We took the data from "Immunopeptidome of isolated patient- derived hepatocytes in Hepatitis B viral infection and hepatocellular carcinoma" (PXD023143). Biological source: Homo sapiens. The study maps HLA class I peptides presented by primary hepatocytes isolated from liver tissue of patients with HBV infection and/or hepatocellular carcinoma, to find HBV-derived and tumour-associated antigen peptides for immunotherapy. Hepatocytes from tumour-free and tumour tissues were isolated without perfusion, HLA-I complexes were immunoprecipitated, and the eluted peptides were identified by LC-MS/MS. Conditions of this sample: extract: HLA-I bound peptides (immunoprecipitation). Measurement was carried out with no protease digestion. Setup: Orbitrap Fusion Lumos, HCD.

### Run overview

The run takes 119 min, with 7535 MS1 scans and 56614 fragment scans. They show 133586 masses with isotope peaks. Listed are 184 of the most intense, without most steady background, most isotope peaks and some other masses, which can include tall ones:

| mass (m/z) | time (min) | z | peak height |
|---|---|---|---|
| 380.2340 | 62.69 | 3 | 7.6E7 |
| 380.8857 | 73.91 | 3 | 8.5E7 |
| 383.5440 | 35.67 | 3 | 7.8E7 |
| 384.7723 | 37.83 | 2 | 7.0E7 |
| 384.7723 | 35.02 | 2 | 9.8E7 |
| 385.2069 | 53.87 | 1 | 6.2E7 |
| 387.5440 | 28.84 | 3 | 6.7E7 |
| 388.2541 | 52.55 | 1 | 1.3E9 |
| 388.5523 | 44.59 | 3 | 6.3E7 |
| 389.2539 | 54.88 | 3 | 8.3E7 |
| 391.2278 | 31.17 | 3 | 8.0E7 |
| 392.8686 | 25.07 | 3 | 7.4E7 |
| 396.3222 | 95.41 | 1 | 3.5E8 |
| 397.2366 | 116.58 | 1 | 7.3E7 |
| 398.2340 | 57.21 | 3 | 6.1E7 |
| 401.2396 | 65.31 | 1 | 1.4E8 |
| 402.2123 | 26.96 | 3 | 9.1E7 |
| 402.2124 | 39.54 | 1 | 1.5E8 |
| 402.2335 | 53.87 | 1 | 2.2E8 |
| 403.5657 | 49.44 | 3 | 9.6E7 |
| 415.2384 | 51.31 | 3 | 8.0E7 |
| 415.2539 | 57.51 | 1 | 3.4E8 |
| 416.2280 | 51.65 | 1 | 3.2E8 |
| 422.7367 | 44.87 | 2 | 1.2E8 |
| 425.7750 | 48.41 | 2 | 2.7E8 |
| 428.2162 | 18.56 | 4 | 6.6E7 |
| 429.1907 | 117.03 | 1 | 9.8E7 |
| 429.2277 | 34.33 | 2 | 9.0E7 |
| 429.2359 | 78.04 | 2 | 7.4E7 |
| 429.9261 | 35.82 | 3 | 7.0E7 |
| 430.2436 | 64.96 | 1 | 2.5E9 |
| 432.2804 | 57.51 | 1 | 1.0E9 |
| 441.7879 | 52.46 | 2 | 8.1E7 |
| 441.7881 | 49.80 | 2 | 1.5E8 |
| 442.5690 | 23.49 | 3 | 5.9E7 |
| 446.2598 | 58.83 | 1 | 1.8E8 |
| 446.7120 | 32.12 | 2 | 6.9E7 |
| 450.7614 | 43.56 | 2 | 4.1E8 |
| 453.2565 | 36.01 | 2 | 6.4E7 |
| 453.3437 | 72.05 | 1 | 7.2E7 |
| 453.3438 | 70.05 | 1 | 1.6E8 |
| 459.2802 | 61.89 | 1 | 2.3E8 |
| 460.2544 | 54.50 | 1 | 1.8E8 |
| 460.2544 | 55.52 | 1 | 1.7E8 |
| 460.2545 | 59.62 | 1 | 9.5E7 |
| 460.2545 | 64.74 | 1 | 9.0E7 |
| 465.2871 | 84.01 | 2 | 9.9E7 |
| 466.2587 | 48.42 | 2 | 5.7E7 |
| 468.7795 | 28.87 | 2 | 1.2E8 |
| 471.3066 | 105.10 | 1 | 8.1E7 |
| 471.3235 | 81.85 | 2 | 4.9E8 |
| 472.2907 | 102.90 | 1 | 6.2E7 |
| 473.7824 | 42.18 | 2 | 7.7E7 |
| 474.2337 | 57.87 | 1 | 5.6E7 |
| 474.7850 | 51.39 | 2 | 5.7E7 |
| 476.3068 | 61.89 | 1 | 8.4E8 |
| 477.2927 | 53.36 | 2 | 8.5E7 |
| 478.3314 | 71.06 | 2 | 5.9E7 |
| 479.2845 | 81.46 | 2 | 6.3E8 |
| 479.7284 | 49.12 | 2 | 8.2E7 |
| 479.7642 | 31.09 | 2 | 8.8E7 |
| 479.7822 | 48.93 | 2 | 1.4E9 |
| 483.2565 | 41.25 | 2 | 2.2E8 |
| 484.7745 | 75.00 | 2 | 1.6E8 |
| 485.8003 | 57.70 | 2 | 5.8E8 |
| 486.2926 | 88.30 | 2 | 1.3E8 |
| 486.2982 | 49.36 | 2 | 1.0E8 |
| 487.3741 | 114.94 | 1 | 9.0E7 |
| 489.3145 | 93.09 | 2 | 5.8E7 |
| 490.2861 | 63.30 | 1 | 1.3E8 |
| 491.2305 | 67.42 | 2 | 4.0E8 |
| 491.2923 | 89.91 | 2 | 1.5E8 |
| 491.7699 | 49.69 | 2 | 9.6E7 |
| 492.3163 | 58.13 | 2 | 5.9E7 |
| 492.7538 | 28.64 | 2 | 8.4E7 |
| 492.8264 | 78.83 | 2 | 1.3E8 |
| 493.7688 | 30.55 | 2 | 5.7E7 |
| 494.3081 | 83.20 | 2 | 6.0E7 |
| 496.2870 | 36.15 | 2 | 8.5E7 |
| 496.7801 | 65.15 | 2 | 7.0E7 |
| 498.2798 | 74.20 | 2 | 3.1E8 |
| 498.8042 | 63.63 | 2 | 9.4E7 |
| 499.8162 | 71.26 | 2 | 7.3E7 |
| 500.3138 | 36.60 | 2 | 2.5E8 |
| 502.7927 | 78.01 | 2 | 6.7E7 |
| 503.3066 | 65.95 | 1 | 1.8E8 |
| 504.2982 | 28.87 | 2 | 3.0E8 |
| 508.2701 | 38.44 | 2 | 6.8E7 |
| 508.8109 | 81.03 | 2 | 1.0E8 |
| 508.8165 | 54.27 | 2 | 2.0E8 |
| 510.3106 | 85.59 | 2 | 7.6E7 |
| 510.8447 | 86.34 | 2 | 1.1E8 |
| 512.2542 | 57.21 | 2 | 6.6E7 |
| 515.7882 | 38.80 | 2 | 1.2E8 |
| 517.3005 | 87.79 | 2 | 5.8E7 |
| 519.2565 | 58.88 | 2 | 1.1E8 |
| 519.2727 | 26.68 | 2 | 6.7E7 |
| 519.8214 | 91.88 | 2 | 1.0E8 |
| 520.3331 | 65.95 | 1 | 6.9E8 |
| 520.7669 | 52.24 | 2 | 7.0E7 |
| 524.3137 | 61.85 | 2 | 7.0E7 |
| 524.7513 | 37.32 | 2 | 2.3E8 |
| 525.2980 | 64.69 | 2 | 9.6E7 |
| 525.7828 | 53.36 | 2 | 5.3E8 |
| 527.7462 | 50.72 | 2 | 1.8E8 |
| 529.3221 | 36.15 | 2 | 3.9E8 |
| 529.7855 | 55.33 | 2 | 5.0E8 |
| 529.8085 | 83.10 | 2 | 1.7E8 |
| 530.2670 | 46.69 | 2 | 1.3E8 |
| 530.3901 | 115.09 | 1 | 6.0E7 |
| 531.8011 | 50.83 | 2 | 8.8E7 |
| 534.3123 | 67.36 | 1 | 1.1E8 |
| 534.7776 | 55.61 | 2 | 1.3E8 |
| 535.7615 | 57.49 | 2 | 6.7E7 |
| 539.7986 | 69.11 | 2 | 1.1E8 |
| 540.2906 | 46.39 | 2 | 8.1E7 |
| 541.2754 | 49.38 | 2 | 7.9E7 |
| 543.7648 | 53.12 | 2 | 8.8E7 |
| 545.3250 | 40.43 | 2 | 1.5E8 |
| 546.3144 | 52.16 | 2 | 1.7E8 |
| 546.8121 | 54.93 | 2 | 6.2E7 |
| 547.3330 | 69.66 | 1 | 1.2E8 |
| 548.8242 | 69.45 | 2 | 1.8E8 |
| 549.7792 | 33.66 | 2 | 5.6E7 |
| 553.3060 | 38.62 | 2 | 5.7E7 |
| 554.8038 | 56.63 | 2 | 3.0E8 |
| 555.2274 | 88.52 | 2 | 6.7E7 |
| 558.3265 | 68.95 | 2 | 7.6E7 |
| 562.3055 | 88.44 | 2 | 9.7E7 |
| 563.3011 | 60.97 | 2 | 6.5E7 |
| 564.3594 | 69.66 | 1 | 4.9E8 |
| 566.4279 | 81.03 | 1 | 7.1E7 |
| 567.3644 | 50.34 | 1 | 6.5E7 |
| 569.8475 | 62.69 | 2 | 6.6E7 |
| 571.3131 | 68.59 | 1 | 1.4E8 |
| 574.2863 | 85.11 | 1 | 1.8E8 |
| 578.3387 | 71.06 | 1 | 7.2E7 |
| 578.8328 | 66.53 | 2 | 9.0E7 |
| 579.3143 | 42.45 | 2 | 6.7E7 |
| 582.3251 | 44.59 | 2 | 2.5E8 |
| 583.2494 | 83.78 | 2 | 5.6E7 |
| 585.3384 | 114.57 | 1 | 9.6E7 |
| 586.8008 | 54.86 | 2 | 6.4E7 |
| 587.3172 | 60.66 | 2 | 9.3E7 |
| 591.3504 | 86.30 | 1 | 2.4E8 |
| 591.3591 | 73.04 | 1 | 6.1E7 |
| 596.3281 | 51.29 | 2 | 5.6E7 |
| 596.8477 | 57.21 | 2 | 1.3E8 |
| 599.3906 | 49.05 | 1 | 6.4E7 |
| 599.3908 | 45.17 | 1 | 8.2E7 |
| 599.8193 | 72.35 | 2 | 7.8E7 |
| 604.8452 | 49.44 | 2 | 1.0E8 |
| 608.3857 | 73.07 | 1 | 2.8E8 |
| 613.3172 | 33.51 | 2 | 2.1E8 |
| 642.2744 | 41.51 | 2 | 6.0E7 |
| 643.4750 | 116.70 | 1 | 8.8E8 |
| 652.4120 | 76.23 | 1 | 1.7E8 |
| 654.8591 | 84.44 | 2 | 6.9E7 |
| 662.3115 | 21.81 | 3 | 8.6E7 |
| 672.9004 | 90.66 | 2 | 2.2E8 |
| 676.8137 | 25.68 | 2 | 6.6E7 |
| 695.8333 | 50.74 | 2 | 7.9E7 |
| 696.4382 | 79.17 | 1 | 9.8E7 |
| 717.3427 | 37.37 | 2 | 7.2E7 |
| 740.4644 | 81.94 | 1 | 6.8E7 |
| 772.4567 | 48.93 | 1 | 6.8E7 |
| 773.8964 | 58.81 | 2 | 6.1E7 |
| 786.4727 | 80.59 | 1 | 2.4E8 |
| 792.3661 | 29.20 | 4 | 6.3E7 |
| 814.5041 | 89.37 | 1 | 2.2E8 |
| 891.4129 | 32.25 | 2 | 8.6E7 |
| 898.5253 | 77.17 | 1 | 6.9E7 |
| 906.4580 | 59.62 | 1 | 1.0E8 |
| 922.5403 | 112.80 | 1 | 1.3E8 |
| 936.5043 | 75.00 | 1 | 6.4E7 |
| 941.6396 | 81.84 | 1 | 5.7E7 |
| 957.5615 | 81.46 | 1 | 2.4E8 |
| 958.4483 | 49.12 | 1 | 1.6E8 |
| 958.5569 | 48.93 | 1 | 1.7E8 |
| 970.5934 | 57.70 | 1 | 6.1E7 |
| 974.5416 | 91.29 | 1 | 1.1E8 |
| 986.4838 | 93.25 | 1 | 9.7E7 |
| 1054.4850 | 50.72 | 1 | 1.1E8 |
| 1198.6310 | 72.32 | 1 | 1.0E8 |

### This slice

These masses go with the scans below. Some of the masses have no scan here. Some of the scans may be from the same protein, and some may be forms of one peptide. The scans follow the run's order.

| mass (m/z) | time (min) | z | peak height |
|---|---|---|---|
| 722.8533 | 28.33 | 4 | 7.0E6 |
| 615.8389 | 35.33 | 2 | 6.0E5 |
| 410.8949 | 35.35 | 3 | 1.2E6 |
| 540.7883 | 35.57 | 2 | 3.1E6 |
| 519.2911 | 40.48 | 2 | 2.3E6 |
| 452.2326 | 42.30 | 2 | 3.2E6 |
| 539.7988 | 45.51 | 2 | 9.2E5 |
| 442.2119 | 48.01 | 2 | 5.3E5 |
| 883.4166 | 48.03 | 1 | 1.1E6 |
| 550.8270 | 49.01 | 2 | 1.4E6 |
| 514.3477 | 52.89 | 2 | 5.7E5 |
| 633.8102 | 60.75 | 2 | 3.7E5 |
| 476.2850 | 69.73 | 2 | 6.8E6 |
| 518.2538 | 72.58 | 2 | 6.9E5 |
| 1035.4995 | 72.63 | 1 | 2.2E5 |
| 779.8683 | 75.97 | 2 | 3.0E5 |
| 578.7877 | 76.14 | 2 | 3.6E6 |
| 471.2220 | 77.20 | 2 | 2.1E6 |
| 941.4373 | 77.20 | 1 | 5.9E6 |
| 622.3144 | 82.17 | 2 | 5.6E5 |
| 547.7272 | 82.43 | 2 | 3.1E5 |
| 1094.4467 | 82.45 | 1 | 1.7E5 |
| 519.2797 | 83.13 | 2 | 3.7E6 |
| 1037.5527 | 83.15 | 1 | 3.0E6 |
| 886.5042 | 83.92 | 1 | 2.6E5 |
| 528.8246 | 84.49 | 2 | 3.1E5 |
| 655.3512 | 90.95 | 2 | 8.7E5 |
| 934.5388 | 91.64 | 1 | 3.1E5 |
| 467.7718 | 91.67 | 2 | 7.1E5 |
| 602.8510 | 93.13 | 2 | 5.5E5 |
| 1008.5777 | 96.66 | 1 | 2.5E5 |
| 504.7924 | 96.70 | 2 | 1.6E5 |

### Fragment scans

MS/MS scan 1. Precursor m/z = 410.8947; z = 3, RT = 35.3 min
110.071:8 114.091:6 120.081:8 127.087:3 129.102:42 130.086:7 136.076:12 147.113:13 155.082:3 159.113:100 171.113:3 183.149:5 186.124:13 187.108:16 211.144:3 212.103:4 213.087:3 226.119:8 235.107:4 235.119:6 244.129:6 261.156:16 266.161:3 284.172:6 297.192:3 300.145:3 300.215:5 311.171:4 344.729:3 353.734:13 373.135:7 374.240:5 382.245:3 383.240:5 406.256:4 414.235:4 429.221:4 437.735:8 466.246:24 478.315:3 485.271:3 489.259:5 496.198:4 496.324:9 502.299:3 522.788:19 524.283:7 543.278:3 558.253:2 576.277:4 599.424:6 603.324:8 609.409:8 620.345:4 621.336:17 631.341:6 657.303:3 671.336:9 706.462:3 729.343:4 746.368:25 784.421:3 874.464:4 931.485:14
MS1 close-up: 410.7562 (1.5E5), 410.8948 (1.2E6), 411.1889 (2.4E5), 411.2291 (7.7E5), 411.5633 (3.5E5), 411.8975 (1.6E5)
Labelled peaks: [(147.113, "y1 +K"), (261.156, "y2 +N"), (374.240, "y3 +I"), (502.299, "y4 +Q"), (631.341, "y5 +E"), (746.368, "y6 +D"), (874.464, "y7 +K"), (437.735, "y7^2"), (931.485, "y8 +G"), (466.246, "y8^2"), (522.788, "y9^2 +L"), (187.108, "b2 +SV"), (429.221, "b8^2"), (129.102, "y1-H2O"), (130.086, "y1-NH3"), (244.129, "y2-NH3"), (485.271, "y4-NH3"), (729.343, "y6-NH3"), (159.113, "a2"), (171.113, "internal-LG"), (186.124, "internal-GK"), (373.135, "internal-DEQ"), (414.235, "internal-LGKD")]
Ranked matches:
  SVLGKDEQINK [high, 99%]
Protein: E3 ubiquitin-protein ligase Topors (TOPORS, Q9NS56)

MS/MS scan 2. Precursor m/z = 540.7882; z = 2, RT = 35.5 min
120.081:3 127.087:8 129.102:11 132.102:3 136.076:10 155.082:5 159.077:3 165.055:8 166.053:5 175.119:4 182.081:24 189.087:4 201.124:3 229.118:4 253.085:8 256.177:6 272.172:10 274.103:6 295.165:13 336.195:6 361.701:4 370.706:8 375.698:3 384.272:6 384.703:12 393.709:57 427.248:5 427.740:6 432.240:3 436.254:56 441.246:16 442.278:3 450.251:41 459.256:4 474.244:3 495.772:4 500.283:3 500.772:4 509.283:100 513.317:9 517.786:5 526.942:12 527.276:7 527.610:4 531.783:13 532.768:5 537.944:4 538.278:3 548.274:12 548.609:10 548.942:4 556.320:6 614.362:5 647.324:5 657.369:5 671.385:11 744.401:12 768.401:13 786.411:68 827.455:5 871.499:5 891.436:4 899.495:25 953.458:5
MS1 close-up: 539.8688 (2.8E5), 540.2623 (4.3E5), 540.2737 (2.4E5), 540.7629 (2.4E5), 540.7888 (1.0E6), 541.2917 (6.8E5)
Labelled peaks: [(182.081, "y1 +Y"), (295.165, "y2 +L"), (256.177, "b2 +RV"), (384.272, "b3 +K"), (513.317, "b4 +E"), (614.362, "b5 +T"), (671.385, "b6 +G"), (336.195, "b6^2"), (786.411, "b7 +D"), (393.709, "b7^2"), (899.495, "b8 +L"), (450.251, "b8^2"), (768.401, "b7-H2O"), (384.703, "b7-H2O^2"), (441.246, "b8-H2O^2"), (871.499, "a8"), (531.783, "parent-H2O^2"), (159.077, "internal-TG"), (201.124, "internal-DL-CO"), (229.118, "internal-DL"), (274.103, "internal-TGD"), (136.076, "imm(Y)")]
Ranked matches:
  RVKETGDLY [high, 99%]
Protein: Protein kinase C eta type (PRKCH, P24723)

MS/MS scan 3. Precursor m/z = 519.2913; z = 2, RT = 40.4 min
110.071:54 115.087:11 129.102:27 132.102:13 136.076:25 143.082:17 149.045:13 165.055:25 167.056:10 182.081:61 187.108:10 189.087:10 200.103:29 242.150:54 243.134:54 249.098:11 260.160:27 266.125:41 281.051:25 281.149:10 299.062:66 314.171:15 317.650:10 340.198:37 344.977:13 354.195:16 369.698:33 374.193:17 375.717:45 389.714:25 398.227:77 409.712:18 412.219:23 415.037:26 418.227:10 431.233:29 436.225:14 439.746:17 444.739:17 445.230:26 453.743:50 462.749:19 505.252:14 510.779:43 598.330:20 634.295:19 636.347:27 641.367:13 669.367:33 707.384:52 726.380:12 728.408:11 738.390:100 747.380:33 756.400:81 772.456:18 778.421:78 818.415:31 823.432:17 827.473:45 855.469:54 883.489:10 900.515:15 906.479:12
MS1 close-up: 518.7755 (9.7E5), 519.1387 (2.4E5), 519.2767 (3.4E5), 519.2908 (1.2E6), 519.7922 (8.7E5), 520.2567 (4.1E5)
Labelled peaks: [(132.102, "y1 +L"), (260.160, "y2 +Q"), (772.456, "y7"), (900.515, "y8 +Q"), (266.125, "b2 +HQ"), (636.347, "b5 +KEL"), (707.384, "b6 +A"), (354.195, "b6^2"), (778.421, "b7 +A"), (389.714, "b7^2"), (906.479, "b8 +Q"), (453.743, "b8^2"), (242.150, "y2-H2O"), (243.134, "y2-NH3"), (314.171, "y3-NH3"), (883.489, "y8-NH3"), (249.098, "b2-NH3"), (505.252, "b4-H2O"), (444.739, "b8-H2O^2"), (445.230, "b8-NH3^2"), (510.779, "parent-NH3^2"), (110.071, "imm(H)")]
Ranked matches:
  HQKELAAQL [high, 99%]
Protein: FACT complex subunit SPT16 (SUPT16H, Q9Y5B9)

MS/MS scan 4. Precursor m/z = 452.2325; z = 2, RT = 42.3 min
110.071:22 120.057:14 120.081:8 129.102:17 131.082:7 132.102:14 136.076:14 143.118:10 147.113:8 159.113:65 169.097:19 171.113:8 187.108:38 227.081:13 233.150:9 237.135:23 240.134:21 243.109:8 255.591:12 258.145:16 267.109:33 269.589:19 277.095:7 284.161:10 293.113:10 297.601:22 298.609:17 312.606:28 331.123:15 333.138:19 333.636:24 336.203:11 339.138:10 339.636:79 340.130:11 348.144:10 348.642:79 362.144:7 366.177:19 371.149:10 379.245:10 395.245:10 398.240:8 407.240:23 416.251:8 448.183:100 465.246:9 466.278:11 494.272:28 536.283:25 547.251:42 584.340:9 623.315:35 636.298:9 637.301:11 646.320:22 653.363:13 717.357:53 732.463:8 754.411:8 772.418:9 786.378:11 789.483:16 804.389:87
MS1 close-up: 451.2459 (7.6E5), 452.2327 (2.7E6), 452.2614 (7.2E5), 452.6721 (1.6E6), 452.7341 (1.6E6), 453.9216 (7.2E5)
Labelled peaks: [(448.183, "y3 +HEY"), (547.251, "y4 +V"), (646.320, "y5 +V"), (717.357, "y6 +A"), (804.389, "y7 +S"), (187.108, "b2 +VS"), (258.145, "b3 +A"), (293.113, "y2-H2O"), (786.378, "y7-H2O"), (169.097, "b2-H2O"), (240.134, "b3-H2O"), (159.113, "a2"), (336.203, "internal-VVH"), (366.177, "internal-VHE"), (407.240, "internal-AVVH"), (465.246, "internal-VVHE"), (110.071, "imm(H)"), (136.076, "imm(Y)")]
Ranked matches:
  VSAVVHEY [high, 99%]
Protein: Sterol O-acyltransferase 1 (SOAT1, P35610)

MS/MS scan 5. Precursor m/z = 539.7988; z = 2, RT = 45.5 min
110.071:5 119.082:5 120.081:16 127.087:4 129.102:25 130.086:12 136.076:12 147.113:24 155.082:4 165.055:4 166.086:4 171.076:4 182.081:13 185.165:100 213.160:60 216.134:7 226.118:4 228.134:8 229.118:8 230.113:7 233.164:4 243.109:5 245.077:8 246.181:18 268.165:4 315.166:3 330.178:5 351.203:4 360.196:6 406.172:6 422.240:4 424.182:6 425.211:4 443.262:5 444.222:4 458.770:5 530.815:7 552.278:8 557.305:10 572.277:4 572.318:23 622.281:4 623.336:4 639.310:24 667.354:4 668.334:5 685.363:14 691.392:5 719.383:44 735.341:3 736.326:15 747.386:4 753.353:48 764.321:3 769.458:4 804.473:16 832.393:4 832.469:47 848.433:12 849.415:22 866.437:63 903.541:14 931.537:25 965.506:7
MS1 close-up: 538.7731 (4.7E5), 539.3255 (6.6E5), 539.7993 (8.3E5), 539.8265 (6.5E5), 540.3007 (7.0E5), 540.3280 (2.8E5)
Labelled peaks: [(182.081, "y1 +Y"), (424.182, "y3 +NQ"), (552.278, "y4 +K"), (639.310, "y5 +S"), (753.353, "y6 +N"), (866.437, "y7 +I"), (965.506, "y8 +V"), (213.160, "b2 +LV"), (769.458, "b7"), (406.172, "y3-H2O"), (622.281, "y5-NH3"), (735.341, "y6-H2O"), (736.326, "y6-NH3"), (848.433, "y7-H2O"), (849.415, "y7-NH3"), (425.211, "y7-NH3^2"), (185.165, "a2"), (216.134, "internal-SK"), (228.134, "internal-IN"), (243.109, "internal-NQ"), (315.166, "internal-INS"), (330.178, "internal-NSK"), (443.262, "internal-INSK"), (444.222, "internal-NSKN"), (136.076, "imm(Y)")]
Ranked matches:
  LVINSKNQY [high, 99%]
Protein: FACT complex subunit SPT16 (SUPT16H, Q9Y5B9)

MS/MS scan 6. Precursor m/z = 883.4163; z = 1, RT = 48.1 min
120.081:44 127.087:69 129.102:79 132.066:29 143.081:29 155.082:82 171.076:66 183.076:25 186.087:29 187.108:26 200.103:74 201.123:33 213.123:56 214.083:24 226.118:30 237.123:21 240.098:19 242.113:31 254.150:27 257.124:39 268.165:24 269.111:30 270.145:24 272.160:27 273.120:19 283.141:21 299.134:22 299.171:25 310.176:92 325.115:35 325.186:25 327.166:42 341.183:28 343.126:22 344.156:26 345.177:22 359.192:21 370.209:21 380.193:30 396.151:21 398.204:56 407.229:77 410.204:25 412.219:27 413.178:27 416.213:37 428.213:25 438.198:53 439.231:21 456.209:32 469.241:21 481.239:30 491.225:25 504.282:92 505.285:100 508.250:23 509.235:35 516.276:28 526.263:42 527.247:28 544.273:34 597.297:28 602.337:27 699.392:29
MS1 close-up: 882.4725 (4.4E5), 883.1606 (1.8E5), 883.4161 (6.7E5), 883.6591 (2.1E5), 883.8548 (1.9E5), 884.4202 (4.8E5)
Labelled peaks: [(269.111, "y2 +SY"), (200.103, "b2 +AQ"), (257.124, "b3 +G"), (344.156, "b4 +S"), (544.273, "b6 +SL"), (413.178, "b5-H2O"), (526.263, "b6-H2O"), (527.247, "b6-NH3"), (597.297, "b7-H2O"), (516.276, "a6")]
Ranked matches:
  AQGSSLASY [fairly high, 90%]

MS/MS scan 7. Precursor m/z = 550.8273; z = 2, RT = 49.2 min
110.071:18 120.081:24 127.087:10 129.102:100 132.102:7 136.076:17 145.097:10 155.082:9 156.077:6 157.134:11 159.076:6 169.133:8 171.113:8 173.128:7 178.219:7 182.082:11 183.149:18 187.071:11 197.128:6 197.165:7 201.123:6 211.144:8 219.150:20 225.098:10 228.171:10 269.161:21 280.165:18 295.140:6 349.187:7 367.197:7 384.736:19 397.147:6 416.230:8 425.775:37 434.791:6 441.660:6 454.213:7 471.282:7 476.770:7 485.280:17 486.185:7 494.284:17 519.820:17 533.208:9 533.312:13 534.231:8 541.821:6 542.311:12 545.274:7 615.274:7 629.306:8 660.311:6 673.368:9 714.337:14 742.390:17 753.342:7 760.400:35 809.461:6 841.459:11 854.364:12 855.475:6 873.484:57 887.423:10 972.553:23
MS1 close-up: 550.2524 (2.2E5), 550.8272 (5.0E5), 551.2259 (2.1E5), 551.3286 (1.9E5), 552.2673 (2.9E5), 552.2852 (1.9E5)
Labelled peaks: [(132.102, "y1 +L"), (269.161, "y2 +H"), (416.230, "y3 +F"), (545.274, "y4 +E"), (673.368, "y5 +K"), (760.400, "y6 +S"), (873.484, "y7 +L"), (972.553, "y8 +V"), (228.171, "b2 +KV"), (485.280, "b8^2"), (742.390, "y6-H2O"), (855.475, "y7-H2O"), (211.144, "b2-NH3"), (476.770, "b8-NH3^2"), (541.821, "parent-H2O^2"), (542.311, "parent-NH3^2"), (110.071, "imm(H)"), (120.081, "imm(F)")]
Ranked matches:
  KVLSKEFHL [high, 99%]
Protein: Protein SET (SET, Q01105)

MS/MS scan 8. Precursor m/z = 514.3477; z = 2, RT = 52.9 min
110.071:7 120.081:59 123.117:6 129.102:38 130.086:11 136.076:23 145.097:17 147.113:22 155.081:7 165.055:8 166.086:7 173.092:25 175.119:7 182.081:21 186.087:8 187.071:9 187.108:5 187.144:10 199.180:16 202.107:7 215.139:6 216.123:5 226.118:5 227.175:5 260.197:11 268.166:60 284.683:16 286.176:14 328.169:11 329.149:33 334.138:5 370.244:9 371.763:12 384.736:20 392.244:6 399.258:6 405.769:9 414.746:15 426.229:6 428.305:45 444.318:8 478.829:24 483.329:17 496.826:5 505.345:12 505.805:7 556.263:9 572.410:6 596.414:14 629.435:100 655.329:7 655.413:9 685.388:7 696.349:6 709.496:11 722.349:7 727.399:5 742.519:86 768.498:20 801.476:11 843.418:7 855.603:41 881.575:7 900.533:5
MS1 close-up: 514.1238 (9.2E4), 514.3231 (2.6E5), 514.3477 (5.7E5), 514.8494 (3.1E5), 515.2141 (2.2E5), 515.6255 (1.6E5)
Labelled peaks: [(147.113, "y1 +K"), (260.197, "y2 +I"), (444.318, "y4 +AI"), (572.410, "y5 +K"), (629.435, "y6 +G"), (742.519, "y7 +I"), (371.763, "y7^2"), (855.603, "y8 +L"), (428.305, "y8^2"), (478.829, "y9^2 +T"), (173.092, "b2 +AT"), (286.176, "b3 +L"), (399.258, "b4 +I"), (655.413, "b7 +GKA"), (768.498, "b8 +I"), (881.575, "b9 +I"), (129.102, "y1-H2O"), (130.086, "y1-NH3"), (155.081, "b2-H2O"), (268.166, "b3-H2O"), (145.097, "a2"), (505.345, "parent-H2O^2"), (187.144, "internal-TL-CO"), (199.180, "internal-LI-CO"), (215.139, "internal-TL"), (227.175, "internal-LI"), (370.244, "internal-IGKA")]
Ranked matches:
  ATLIGKAIIK [high, 99%]
Protein: Vacuole membrane protein 1 (VMP1, Q96GC9)

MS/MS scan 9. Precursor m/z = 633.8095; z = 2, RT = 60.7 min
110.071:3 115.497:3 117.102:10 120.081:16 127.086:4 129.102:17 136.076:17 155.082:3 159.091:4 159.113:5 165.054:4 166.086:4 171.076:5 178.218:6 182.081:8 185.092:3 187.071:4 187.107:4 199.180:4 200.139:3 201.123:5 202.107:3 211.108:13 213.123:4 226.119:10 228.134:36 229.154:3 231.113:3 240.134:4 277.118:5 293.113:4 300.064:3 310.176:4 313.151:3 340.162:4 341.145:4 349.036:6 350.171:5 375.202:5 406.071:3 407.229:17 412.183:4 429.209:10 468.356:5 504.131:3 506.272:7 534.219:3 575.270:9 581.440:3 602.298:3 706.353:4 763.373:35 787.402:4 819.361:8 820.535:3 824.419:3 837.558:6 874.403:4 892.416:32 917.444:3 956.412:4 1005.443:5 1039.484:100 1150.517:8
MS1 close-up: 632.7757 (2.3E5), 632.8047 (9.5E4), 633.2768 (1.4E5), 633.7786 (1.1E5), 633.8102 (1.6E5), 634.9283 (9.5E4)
Labelled peaks: [(166.086, "y1 +F"), (350.171, "y3 +PS"), (506.272, "y4 +R"), (706.353, "y6 +AE"), (763.373, "y7 +G"), (892.416, "y8 +E"), (1039.484, "y9 +F"), (228.134, "b2 +VQ"), (375.202, "b3 +F"), (917.444, "b8"), (874.403, "y8-H2O"), (1150.517, "y10-NH3"), (575.270, "y10-H2O^2"), (211.108, "b2-NH3"), (200.139, "a2"), (185.092, "internal-PS"), (187.071, "internal-EG"), (277.118, "internal-FE"), (120.081, "imm(F)")]
Ranked matches:
  VQFEGAERPSF [high, 99%]
Protein: SH2 domain-containing adapter protein E (SHE, Q5VZ18)
Likely co-fragmented peptide: LLKLIQQPQNA [z=2] - y4 429.209, b4 468.356, b5 581.440, b7 837.558

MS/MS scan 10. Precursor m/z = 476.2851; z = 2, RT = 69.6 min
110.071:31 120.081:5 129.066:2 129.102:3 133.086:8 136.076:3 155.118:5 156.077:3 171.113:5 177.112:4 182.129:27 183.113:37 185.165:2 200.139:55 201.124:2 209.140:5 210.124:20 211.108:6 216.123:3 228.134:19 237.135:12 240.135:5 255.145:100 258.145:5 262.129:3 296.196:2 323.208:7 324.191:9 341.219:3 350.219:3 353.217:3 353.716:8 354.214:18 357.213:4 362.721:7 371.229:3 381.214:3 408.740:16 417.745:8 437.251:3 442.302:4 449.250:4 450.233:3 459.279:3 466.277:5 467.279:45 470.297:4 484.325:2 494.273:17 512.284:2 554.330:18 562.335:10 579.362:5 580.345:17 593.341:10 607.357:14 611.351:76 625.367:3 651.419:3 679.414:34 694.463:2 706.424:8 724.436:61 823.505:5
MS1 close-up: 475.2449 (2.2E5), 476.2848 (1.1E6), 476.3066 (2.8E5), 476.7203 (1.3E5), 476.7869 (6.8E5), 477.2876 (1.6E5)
Labelled peaks: [(255.145, "y2 +HV"), (354.214, "y3 +V"), (554.330, "y5 +SL"), (611.351, "y6 +G"), (724.436, "y7 +L"), (362.721, "y7^2"), (823.505, "y8 +V"), (228.134, "b2 +QV"), (341.219, "b3 +L"), (417.745, "b8^2"), (237.135, "y2-H2O"), (593.341, "y6-H2O"), (706.424, "y7-H2O"), (353.716, "y7-H2O^2"), (210.124, "b2-H2O"), (211.108, "b2-NH3"), (323.208, "b3-H2O"), (324.191, "b3-NH3"), (381.214, "b4-NH3"), (580.345, "b6-H2O"), (679.414, "b7-H2O"), (408.740, "b8-H2O^2"), (200.139, "a2"), (467.279, "parent-H2O^2"), (171.113, "internal-LG"), (183.113, "internal-SL-H2O"), (201.124, "internal-SL"), (240.135, "internal-LGS-H2O"), (258.145, "internal-LGS"), (350.219, "internal-LVH"), (357.213, "internal-VLGS"), (371.229, "internal-LGSL"), (437.251, "internal-SLVH"), (110.071, "imm(H)")]
Ranked matches:
  QVLGSLVHV [high, 99%]
Protein: Cocaine esterase (CES2, O00748)

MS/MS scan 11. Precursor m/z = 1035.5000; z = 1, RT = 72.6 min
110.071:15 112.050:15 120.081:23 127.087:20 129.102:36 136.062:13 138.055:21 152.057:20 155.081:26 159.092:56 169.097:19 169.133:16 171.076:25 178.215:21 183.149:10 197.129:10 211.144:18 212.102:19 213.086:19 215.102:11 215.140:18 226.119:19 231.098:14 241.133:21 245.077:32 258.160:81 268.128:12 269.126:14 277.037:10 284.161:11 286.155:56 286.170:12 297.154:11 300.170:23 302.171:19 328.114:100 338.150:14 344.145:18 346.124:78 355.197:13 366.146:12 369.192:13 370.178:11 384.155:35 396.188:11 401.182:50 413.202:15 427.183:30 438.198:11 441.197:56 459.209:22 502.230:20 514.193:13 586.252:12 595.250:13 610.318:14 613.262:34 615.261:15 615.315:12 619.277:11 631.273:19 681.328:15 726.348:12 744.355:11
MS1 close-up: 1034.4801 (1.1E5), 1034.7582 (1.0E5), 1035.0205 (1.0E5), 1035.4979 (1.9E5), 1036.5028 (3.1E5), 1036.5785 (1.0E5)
Labelled peaks: [(286.155, "b2 +WV"), (401.182, "b3 +D"), (631.273, "b5 +ET"), (744.355, "b6 +L"), (613.262, "b5-H2O"), (726.348, "b6-H2O"), (258.160, "a2"), (284.161, "internal-TLS-H2O"), (302.171, "internal-TLS"), (328.114, "internal-DET-H2O"), (344.145, "internal-VDE"), (346.124, "internal-DET"), (459.209, "internal-DETL"), (159.092, "imm(W)")]
Ranked matches:
  WVDETLSSV [high, 98%]
Protein: E3 ubiquitin-protein ligase UBR5 (UBR5, O95071)

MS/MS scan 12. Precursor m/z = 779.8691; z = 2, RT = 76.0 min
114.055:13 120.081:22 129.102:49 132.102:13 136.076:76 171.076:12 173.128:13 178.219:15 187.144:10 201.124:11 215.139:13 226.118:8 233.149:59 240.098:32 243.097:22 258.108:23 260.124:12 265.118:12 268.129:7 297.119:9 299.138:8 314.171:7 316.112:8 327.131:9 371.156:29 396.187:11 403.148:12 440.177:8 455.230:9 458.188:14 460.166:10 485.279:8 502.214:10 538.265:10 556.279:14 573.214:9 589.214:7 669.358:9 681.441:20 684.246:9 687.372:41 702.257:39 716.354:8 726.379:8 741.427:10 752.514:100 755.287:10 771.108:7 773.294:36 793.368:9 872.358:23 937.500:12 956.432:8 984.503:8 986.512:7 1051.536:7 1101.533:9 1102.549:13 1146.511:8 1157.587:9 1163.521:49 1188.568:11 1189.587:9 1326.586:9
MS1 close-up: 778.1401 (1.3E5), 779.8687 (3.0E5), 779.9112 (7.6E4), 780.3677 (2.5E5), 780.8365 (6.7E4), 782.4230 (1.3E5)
Labelled peaks: [(132.102, "y1 +L"), (233.149, "y2 +T"), (687.372, "y5 +KYY"), (986.512, "y8 +EAV"), (1188.568, "y10 +SD"), (114.055, "b1 +(+42.01)-A"), (243.097, "b2 +E"), (371.156, "b3 +Q"), (458.188, "b4 +S"), (573.214, "b5 +D"), (702.257, "b6 +E"), (773.294, "b7 +A"), (872.358, "b8 +V"), (1163.521, "b10 +KY"), (1326.586, "b11 +Y"), (215.139, "y2-H2O"), (669.358, "y5-H2O"), (440.177, "b4-H2O"), (684.246, "b6-H2O"), (755.287, "b7-H2O"), (240.098, "internal-EQ-H2O"), (258.108, "internal-EQ"), (265.118, "internal-YT"), (299.138, "internal-YY-CO"), (316.112, "internal-DEA"), (327.131, "internal-YY"), (403.148, "internal-SDEA"), (455.230, "internal-KYY"), (460.166, "internal-EQSD"), (556.279, "internal-KYYT"), (136.076, "imm(Y)")]
Ranked matches:
  (+42.01)-AEQSDEAVKYYTL [high, 99%]
Protein: Cytochrome b5 (CYB5A, P00167)

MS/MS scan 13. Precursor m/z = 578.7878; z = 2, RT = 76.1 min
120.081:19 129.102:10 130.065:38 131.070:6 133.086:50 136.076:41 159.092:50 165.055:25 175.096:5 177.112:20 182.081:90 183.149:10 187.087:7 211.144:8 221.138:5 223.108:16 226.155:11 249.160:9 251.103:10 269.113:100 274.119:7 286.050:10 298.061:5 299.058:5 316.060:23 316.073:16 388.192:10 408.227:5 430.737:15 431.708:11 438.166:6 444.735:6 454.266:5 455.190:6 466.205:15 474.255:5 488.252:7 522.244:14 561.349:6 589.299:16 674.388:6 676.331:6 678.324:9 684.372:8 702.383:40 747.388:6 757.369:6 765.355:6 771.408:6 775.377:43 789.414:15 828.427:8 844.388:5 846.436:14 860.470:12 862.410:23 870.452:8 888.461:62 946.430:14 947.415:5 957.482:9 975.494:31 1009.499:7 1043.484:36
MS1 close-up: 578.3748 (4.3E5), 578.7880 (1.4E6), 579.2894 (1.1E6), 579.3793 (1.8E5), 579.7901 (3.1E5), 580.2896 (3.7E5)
Labelled peaks: [(182.081, "y1 +Y"), (269.113, "y2 +S"), (455.190, "y3 +W"), (946.430, "y7"), (1043.484, "y8 +P"), (522.244, "y8^2"), (211.144, "b2 +LP"), (454.266, "b4 +KD"), (702.383, "b6 +TF"), (888.461, "b7 +W"), (444.735, "b7^2"), (975.494, "b8 +S"), (488.252, "b8^2"), (251.103, "y2-H2O"), (684.372, "b6-H2O"), (870.452, "b7-H2O"), (957.482, "b8-H2O"), (183.149, "a2"), (674.388, "a6"), (860.470, "a7"), (226.155, "internal-PK"), (274.119, "internal-WS"), (589.299, "internal-PKDTF"), (775.377, "internal-PKDTFW"), (120.081, "imm(F)"), (136.076, "imm(Y)"), (159.092, "imm(W)")]
Ranked matches:
  LPKDTFWSY [high, 99%]
Protein: UDP-glucuronosyltransferase 2B4 (UGT2B4, P06133)

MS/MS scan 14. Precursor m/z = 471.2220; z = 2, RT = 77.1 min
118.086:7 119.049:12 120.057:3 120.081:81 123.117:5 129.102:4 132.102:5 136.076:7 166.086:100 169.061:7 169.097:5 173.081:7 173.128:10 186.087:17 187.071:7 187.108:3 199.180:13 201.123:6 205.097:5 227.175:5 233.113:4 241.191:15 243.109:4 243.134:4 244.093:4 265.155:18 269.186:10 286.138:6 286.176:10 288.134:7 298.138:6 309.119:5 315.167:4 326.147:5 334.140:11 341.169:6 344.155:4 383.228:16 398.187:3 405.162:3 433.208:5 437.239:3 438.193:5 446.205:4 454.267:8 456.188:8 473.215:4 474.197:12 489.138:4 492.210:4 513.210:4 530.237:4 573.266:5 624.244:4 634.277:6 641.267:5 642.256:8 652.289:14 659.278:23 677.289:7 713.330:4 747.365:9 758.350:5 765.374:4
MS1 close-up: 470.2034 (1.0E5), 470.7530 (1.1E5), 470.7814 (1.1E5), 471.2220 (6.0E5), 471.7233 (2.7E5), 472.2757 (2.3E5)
Labelled peaks: [(166.086, "y1 +F"), (265.155, "y2 +V"), (186.087, "b2 +GQ"), (243.109, "b3 +G"), (344.155, "b4 +T"), (677.289, "b7 +FGE"), (433.208, "y4-H2O"), (169.061, "b2-NH3"), (326.147, "b4-H2O"), (473.215, "b5-H2O"), (474.197, "b5-NH3"), (530.237, "b6-H2O"), (659.278, "b7-H2O"), (758.350, "b8-H2O"), (187.071, "internal-GE"), (205.097, "internal-FG"), (286.138, "internal-GEV"), (334.140, "internal-FGE"), (120.081, "imm(F)")]
Ranked matches:
  GQGTFGEVF [high, 99%]
Protein: Cyclin-dependent kinase 9 (CDK9, P50750)

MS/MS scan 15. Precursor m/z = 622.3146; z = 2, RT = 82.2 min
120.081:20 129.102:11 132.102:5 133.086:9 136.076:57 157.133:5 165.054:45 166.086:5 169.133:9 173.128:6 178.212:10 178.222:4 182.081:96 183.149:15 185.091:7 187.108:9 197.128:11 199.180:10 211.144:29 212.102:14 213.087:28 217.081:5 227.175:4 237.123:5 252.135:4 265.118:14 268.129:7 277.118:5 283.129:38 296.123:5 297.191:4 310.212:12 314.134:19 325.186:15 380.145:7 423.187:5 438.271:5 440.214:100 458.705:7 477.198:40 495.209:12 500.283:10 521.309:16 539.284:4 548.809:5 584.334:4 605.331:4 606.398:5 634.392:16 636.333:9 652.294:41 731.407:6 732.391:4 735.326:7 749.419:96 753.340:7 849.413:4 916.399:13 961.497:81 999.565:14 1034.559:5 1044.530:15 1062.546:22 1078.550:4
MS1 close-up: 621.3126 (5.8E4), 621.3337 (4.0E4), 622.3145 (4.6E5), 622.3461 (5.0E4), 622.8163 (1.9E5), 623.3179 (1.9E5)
Labelled peaks: [(182.081, "y1 +Y"), (283.129, "y2 +T"), (495.209, "y4 +PD"), (211.144, "b2 +LP"), (310.212, "b3 +V"), (521.309, "b5 +PN"), (634.392, "b6 +L"), (749.419, "b7 +D"), (961.497, "b9 +PD"), (1062.546, "b10 +T"), (265.118, "y2-H2O"), (380.145, "y3-H2O"), (477.198, "y4-H2O"), (916.399, "y8-H2O"), (731.407, "b7-H2O"), (732.391, "b7-NH3"), (1044.530, "b10-H2O"), (183.149, "a2"), (606.398, "a6"), (169.133, "internal-PV-CO"), (185.091, "internal-DP-CO"), (197.128, "internal-PV"), (212.102, "internal-PN"), (213.087, "internal-DP"), (217.081, "internal-DT"), (296.123, "internal-PDT-H2O"), (314.134, "internal-PDT"), (325.186, "internal-PNL"), (440.214, "internal-PNLD"), (636.333, "internal-PVPNLD"), (652.294, "internal-PNLDPD"), (136.076, "imm(Y)")]
Ranked matches:
  LPVPNLDPDTY [fairly high, 95%]
Protein: Sulfite oxidase, mitochondrial (SUOX, P51687)

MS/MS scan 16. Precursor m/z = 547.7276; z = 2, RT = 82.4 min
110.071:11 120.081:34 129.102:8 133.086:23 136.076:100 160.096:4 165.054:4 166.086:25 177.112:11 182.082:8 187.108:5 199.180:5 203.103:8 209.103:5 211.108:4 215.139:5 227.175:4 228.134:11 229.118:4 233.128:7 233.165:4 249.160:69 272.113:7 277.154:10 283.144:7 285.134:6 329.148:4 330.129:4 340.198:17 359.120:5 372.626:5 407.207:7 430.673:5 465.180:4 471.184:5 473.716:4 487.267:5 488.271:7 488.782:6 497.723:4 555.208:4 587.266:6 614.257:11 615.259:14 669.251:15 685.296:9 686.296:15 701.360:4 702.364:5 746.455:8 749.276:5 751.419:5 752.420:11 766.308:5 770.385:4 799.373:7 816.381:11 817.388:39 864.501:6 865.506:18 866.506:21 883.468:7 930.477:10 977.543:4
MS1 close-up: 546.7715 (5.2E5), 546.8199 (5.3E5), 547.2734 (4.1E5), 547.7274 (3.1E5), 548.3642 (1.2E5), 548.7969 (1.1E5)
Labelled peaks: [(166.086, "y1 +F"), (329.148, "y2 +Y"), (555.208, "b4"), (669.251, "b5 +N"), (766.308, "b6 +P"), (749.276, "b6-NH3"), (283.144, "a2"), (359.120, "internal-DEN"), (120.081, "imm(F)"), (136.076, "imm(Y)")]
Ranked matches:
  YFDENPYF [fairly high, 95%]
Protein: Protein SET (SET, Q01105) (or a close relative)

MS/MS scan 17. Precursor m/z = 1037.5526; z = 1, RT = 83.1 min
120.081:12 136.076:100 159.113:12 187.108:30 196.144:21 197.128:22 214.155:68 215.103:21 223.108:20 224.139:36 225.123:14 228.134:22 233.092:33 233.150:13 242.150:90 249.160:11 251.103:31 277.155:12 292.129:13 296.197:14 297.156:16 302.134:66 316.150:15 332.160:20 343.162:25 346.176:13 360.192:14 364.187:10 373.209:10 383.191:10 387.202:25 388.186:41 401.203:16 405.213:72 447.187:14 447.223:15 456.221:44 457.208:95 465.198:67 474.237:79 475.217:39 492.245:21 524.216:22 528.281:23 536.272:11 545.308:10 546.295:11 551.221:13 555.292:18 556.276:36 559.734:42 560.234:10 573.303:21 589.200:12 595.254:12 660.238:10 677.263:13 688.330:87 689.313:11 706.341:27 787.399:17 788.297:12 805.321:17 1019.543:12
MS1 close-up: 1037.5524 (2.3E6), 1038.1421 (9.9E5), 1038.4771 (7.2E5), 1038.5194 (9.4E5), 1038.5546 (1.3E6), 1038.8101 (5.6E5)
Labelled peaks: [(233.150, "y2 +TL"), (242.150, "b2 +QL"), (405.213, "b3 +Y"), (492.245, "b4 +S"), (706.341, "b6 +VD"), (474.237, "b4-H2O"), (475.217, "b4-NH3"), (573.303, "b5-H2O"), (688.330, "b6-H2O"), (689.313, "b6-NH3"), (787.399, "b7-H2O"), (214.155, "a2"), (1019.543, "parent-H2O"), (302.134, "internal-SVD"), (316.150, "internal-DVT"), (346.176, "internal-LYS-H2O"), (364.187, "internal-LYS"), (401.203, "internal-SVDV"), (465.198, "internal-YSVD"), (136.076, "imm(Y)")]
Ranked matches:
  QLYSVDVTL [high, 99%]
Protein: Zinc finger protein RFP (TRIM27, P14373)

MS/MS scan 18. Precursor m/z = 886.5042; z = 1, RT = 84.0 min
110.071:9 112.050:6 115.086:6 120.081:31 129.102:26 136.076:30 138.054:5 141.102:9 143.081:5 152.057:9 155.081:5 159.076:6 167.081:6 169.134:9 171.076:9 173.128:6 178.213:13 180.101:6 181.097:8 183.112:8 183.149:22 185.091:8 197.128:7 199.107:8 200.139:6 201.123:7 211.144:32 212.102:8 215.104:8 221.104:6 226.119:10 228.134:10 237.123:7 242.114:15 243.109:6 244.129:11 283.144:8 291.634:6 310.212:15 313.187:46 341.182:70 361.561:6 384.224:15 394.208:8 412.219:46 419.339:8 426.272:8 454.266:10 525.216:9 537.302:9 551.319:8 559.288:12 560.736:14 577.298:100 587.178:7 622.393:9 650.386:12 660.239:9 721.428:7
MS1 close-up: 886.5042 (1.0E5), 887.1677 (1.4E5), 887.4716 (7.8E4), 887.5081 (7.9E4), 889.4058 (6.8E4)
Labelled peaks: [(237.123, "y2 +AF"), (577.298, "y6"), (211.144, "b2 +LP"), (310.212, "b3 +V"), (551.319, "b6 +PSG"), (650.386, "b7 +V"), (721.428, "b8 +A"), (559.288, "y6-H2O"), (183.149, "a2"), (622.393, "a7"), (226.119, "internal-SGV-H2O"), (228.134, "internal-GVA"), (242.114, "internal-PSG"), (244.129, "internal-SGV"), (341.182, "internal-VPSG"), (412.219, "internal-PSGVA"), (537.302, "internal-PVPSGV"), (120.081, "imm(F)")]
Ranked matches:
  LPVPSGVAF [high, 99%]
Protein: RNA polymerase II-associated protein 1 (RPAP1, Q9BWH6)

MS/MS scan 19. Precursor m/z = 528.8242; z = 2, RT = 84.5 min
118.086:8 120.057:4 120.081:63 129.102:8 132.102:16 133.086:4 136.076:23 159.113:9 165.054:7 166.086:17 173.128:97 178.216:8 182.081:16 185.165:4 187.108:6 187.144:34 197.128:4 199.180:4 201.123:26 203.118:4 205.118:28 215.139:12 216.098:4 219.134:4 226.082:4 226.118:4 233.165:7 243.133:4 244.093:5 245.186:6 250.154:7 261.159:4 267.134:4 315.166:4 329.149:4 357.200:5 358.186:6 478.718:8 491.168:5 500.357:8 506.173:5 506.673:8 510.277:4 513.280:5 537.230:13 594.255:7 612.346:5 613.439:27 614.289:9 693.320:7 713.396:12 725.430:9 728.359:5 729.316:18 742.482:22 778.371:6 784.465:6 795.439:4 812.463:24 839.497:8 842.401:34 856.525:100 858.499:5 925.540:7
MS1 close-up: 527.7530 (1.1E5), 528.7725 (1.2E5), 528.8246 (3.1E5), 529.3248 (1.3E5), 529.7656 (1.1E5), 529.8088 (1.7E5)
Labelled peaks: [(132.102, "y1 +L"), (245.186, "y2 +L"), (500.357, "y4 +RV"), (613.439, "y5 +L"), (742.482, "y6 +E"), (856.525, "y7 +N"), (201.123, "b2 +SL"), (315.166, "b3 +N"), (713.396, "b6 +ELR"), (357.200, "b6^2"), (812.463, "b7 +V"), (925.540, "b8 +L"), (839.497, "y7-NH3"), (795.439, "b7-NH3"), (173.128, "a2"), (784.465, "a7"), (215.139, "internal-EL-CO"), (216.098, "internal-NE-CO"), (226.082, "internal-NE-H2O"), (243.133, "internal-EL"), (244.093, "internal-NE"), (513.280, "internal-NELR")]
Ranked matches:
  SLNELRVLL [high, 99%]
Protein: CAP-Gly domain-containing linker protein 2 (CLIP2, Q9UDT6)

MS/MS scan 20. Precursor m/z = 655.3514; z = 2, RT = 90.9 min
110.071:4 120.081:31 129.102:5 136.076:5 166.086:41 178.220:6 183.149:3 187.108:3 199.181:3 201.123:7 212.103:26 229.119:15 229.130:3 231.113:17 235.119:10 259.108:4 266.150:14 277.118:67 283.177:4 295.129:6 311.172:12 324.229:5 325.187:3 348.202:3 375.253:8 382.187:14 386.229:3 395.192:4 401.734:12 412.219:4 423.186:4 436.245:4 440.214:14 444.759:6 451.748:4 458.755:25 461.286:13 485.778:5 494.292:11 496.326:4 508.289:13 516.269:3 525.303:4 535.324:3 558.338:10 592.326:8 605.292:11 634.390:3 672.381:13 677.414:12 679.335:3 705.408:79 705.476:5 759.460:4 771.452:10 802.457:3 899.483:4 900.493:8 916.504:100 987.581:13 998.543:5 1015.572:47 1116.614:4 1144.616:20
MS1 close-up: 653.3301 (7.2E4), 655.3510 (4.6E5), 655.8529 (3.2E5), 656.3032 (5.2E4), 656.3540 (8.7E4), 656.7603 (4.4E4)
Labelled peaks: [(166.086, "y1 +F"), (295.129, "y2 +E"), (605.292, "y5 +PNV"), (382.187, "b3 +FPH"), (592.326, "b5 +PL"), (705.408, "b6 +L"), (802.457, "b7 +P"), (401.734, "b7^2"), (916.504, "b8 +N"), (458.755, "b8^2"), (1015.572, "b9 +V"), (508.289, "b9^2"), (1144.616, "b10 +E"), (277.118, "y2-H2O"), (899.483, "b8-NH3"), (998.543, "b9-NH3"), (677.414, "a6"), (987.581, "a9"), (1116.614, "a10"), (201.123, "internal-VE-CO"), (212.103, "internal-PN"), (229.119, "internal-VE"), (235.119, "internal-PH"), (311.172, "internal-PNV"), (324.229, "internal-PLL"), (325.187, "internal-LPN"), (348.202, "internal-HPL"), (440.214, "internal-PNVE"), (461.286, "internal-HPLL"), (535.324, "internal-PLLPN"), (558.338, "internal-PHPLL"), (634.390, "internal-PLLPNV"), (110.071, "imm(H)"), (120.081, "imm(F)")]
Ranked matches:
  FPHPLLPNVEF [high, 99%]
Protein: UDP-glucuronosyltransferase 2B4 (UGT2B4, P06133)

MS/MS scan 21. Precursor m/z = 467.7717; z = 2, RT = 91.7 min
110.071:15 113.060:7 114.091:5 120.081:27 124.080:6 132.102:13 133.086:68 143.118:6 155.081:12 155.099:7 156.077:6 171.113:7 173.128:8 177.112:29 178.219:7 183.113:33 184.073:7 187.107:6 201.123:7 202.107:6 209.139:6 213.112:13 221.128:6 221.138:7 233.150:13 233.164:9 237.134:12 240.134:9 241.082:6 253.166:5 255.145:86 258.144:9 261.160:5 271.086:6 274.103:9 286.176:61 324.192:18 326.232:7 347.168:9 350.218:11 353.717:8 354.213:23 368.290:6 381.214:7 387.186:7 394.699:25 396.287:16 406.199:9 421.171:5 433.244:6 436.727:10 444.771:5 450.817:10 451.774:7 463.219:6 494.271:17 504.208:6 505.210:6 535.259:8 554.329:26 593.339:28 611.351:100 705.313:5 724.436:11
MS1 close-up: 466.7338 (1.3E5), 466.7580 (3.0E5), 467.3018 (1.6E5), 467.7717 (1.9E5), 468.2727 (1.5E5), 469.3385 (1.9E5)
Relative to scan 10, this peptide measures about 17.03 Da lighter. The peaks in common include scan 10's y2, y3, y5, y6 and y7. Moved by the same mass: scan 10's b3 to 324.192.
Labelled peaks: [(255.145, "y2 +HV"), (354.213, "y3 +V"), (554.329, "y5 +SL"), (611.351, "y6 +G"), (724.436, "y7 +L"), (324.192, "b3 +(-17.03)-QVL"), (381.214, "b4 +G"), (237.134, "y2-H2O"), (593.339, "y6-H2O"), (353.717, "y7-H2O^2"), (183.113, "a2"), (240.134, "internal-LGS-H2O"), (258.144, "internal-LGS"), (350.218, "internal-LVH"), (110.071, "imm(H)")]
Ranked matches:
  (-17.03)-QVLGSLVHV [high, 99%]
Protein: Cocaine esterase (CES2, O00748)

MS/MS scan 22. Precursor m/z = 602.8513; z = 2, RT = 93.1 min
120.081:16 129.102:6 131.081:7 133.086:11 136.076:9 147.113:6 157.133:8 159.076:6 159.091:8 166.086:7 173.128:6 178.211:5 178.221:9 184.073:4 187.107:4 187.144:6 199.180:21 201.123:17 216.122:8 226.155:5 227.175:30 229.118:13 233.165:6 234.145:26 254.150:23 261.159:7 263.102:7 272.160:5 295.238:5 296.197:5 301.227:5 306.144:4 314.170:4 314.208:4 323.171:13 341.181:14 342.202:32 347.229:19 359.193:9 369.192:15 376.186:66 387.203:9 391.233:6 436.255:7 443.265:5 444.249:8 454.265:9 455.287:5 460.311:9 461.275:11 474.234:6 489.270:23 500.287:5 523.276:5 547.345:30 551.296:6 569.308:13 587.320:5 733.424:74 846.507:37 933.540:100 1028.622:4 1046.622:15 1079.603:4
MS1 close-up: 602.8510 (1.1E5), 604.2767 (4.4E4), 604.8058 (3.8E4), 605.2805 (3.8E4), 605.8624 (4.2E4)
Labelled peaks: [(147.113, "y1 +K"), (234.145, "y2 +S"), (347.229, "y3 +I"), (460.311, "y4 +I"), (547.345, "y5 +S"), (733.424, "y6 +W"), (846.507, "y7 +L"), (933.540, "y8 +S"), (1046.622, "y9 +I"), (159.076, "b2 +GT"), (272.160, "b3 +I"), (359.193, "b4 +S"), (129.102, "y1-H2O"), (1028.622, "y9-H2O"), (254.150, "b3-H2O"), (341.181, "b4-H2O"), (454.265, "b5-H2O"), (131.081, "a2"), (173.128, "internal-IS-CO"), (199.180, "internal-II-CO"), (201.123, "internal-IS"), (227.175, "internal-II"), (296.197, "internal-ISL-H2O"), (314.208, "internal-ISL"), (369.192, "internal-SLW-H2O"), (387.203, "internal-SLW"), (474.234, "internal-SLWS"), (500.287, "internal-ISLW"), (159.091, "imm(W)")]
Ranked matches:
  GTISLWSIISK [high, 99%]
Protein: Vacuole membrane protein 1 (VMP1, Q96GC9)

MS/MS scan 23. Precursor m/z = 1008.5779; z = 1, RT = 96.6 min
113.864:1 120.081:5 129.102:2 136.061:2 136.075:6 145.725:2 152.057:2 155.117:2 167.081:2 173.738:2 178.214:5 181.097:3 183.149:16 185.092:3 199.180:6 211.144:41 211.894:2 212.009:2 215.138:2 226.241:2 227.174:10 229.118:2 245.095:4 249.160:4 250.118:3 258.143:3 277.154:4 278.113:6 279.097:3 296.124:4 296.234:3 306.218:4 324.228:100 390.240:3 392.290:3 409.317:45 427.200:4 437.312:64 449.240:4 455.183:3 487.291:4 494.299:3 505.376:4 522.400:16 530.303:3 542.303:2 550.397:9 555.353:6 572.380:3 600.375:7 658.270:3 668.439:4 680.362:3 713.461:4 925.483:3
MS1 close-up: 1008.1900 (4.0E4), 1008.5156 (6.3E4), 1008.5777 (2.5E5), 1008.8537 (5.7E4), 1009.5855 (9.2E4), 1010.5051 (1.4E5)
Labelled peaks: [(296.124, "y2 +NY"), (211.144, "b2 +LP"), (324.228, "b3 +L"), (437.312, "b4 +L"), (550.397, "b5 +I"), (713.461, "b6 +Y"), (278.113, "y2-H2O"), (183.149, "a2"), (296.234, "a3"), (409.317, "a4"), (522.400, "a5"), (199.180, "internal-LL-CO"), (227.174, "internal-LL"), (249.160, "internal-IY-CO"), (277.154, "internal-IY"), (390.240, "internal-LIY"), (600.375, "internal-PLLIY"), (136.075, "imm(Y)")]
Ranked matches:
  LPLLIYNY [high, 98%]
Protein: P2Y purinoceptor 6 (P2RY6, Q15077)

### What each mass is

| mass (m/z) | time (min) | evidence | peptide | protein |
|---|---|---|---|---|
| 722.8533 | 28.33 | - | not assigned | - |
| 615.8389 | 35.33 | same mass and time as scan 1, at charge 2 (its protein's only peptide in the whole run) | SVLGKDEQINK | TOPORS (rests on one peptide) |
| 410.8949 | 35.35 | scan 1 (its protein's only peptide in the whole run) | SVLGKDEQINK | TOPORS (rests on one peptide) |
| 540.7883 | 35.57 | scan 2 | RVKETGDLY | PRKCH |
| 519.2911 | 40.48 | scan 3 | HQKELAAQL | SUPT16H |
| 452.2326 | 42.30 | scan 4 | VSAVVHEY | SOAT1 |
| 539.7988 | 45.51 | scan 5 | LVINSKNQY | SUPT16H |
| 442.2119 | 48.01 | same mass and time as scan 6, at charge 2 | AQGSSLASY | - |
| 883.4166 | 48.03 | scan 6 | AQGSSLASY | - |
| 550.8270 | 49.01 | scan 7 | KVLSKEFHL | SET |
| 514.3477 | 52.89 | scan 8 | ATLIGKAIIK | VMP1 |
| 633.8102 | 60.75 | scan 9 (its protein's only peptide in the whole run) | VQFEGAERPSF | SHE (rests on one peptide) |
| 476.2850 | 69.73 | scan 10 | QVLGSLVHV | CES2 |
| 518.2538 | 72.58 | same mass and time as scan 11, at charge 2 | WVDETLSSV | UBR5 |
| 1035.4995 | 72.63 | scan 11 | WVDETLSSV | UBR5 |
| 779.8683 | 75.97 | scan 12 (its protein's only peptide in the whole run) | (+42.01)-AEQSDEAVKYYTL | CYB5A (rests on one peptide) |
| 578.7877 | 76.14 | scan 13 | LPKDTFWSY | UGT2B4 |
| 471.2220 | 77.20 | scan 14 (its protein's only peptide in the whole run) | GQGTFGEVF | CDK9 (rests on one peptide) |
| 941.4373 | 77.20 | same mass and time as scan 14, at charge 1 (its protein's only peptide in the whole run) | GQGTFGEVF | CDK9 (rests on one peptide) |
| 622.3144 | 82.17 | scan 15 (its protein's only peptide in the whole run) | LPVPNLDPDTY | SUOX (rests on one peptide) |
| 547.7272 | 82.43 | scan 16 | YFDENPYF | SET (or a close relative) |
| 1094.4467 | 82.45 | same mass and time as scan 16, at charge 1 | YFDENPYF | SET (or a close relative) |
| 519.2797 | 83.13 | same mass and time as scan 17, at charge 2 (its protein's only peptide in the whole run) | QLYSVDVTL | TRIM27 (rests on one peptide) |
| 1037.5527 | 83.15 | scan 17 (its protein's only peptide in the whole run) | QLYSVDVTL | TRIM27 (rests on one peptide) |
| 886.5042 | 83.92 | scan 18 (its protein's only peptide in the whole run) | LPVPSGVAF | RPAP1 (rests on one peptide) |
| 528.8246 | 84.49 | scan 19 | SLNELRVLL | CLIP2 |
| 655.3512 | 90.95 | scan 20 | FPHPLLPNVEF | UGT2B4 |
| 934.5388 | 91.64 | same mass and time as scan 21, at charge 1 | (-17.03)-QVLGSLVHV | CES2 |
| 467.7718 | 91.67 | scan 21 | (-17.03)-QVLGSLVHV | CES2 |
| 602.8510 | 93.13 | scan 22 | GTISLWSIISK | VMP1 |
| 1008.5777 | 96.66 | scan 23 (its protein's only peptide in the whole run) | LPLLIYNY | P2RY6 (rests on one peptide) |
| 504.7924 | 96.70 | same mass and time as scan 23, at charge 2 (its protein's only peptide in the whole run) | LPLLIYNY | P2RY6 (rests on one peptide) |

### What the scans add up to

- Scans 3 and 5: 2 peptides of FACT complex subunit SPT16 (SUPT16H, Q9Y5B9). These scans cover residues 361-369 and 477-485 of its 1047 residues.
- Scans 7 and 16: 2 peptides of Protein SET (SET, Q01105). These scans cover residues 140-147 and 150-158 of its 290 residues. 1 of the peptides could also come from a close relative.
- Scans 8 and 22: 2 peptides of Vacuole membrane protein 1 (VMP1, Q96GC9). These scans cover residues 176-186 and 291-300 of its 406 residues.
- Scans 13 and 20: 2 peptides of UDP-glucuronosyltransferase 2B4 (UGT2B4, P06133). These scans cover residues 100-108 and 266-276 of its 528 residues.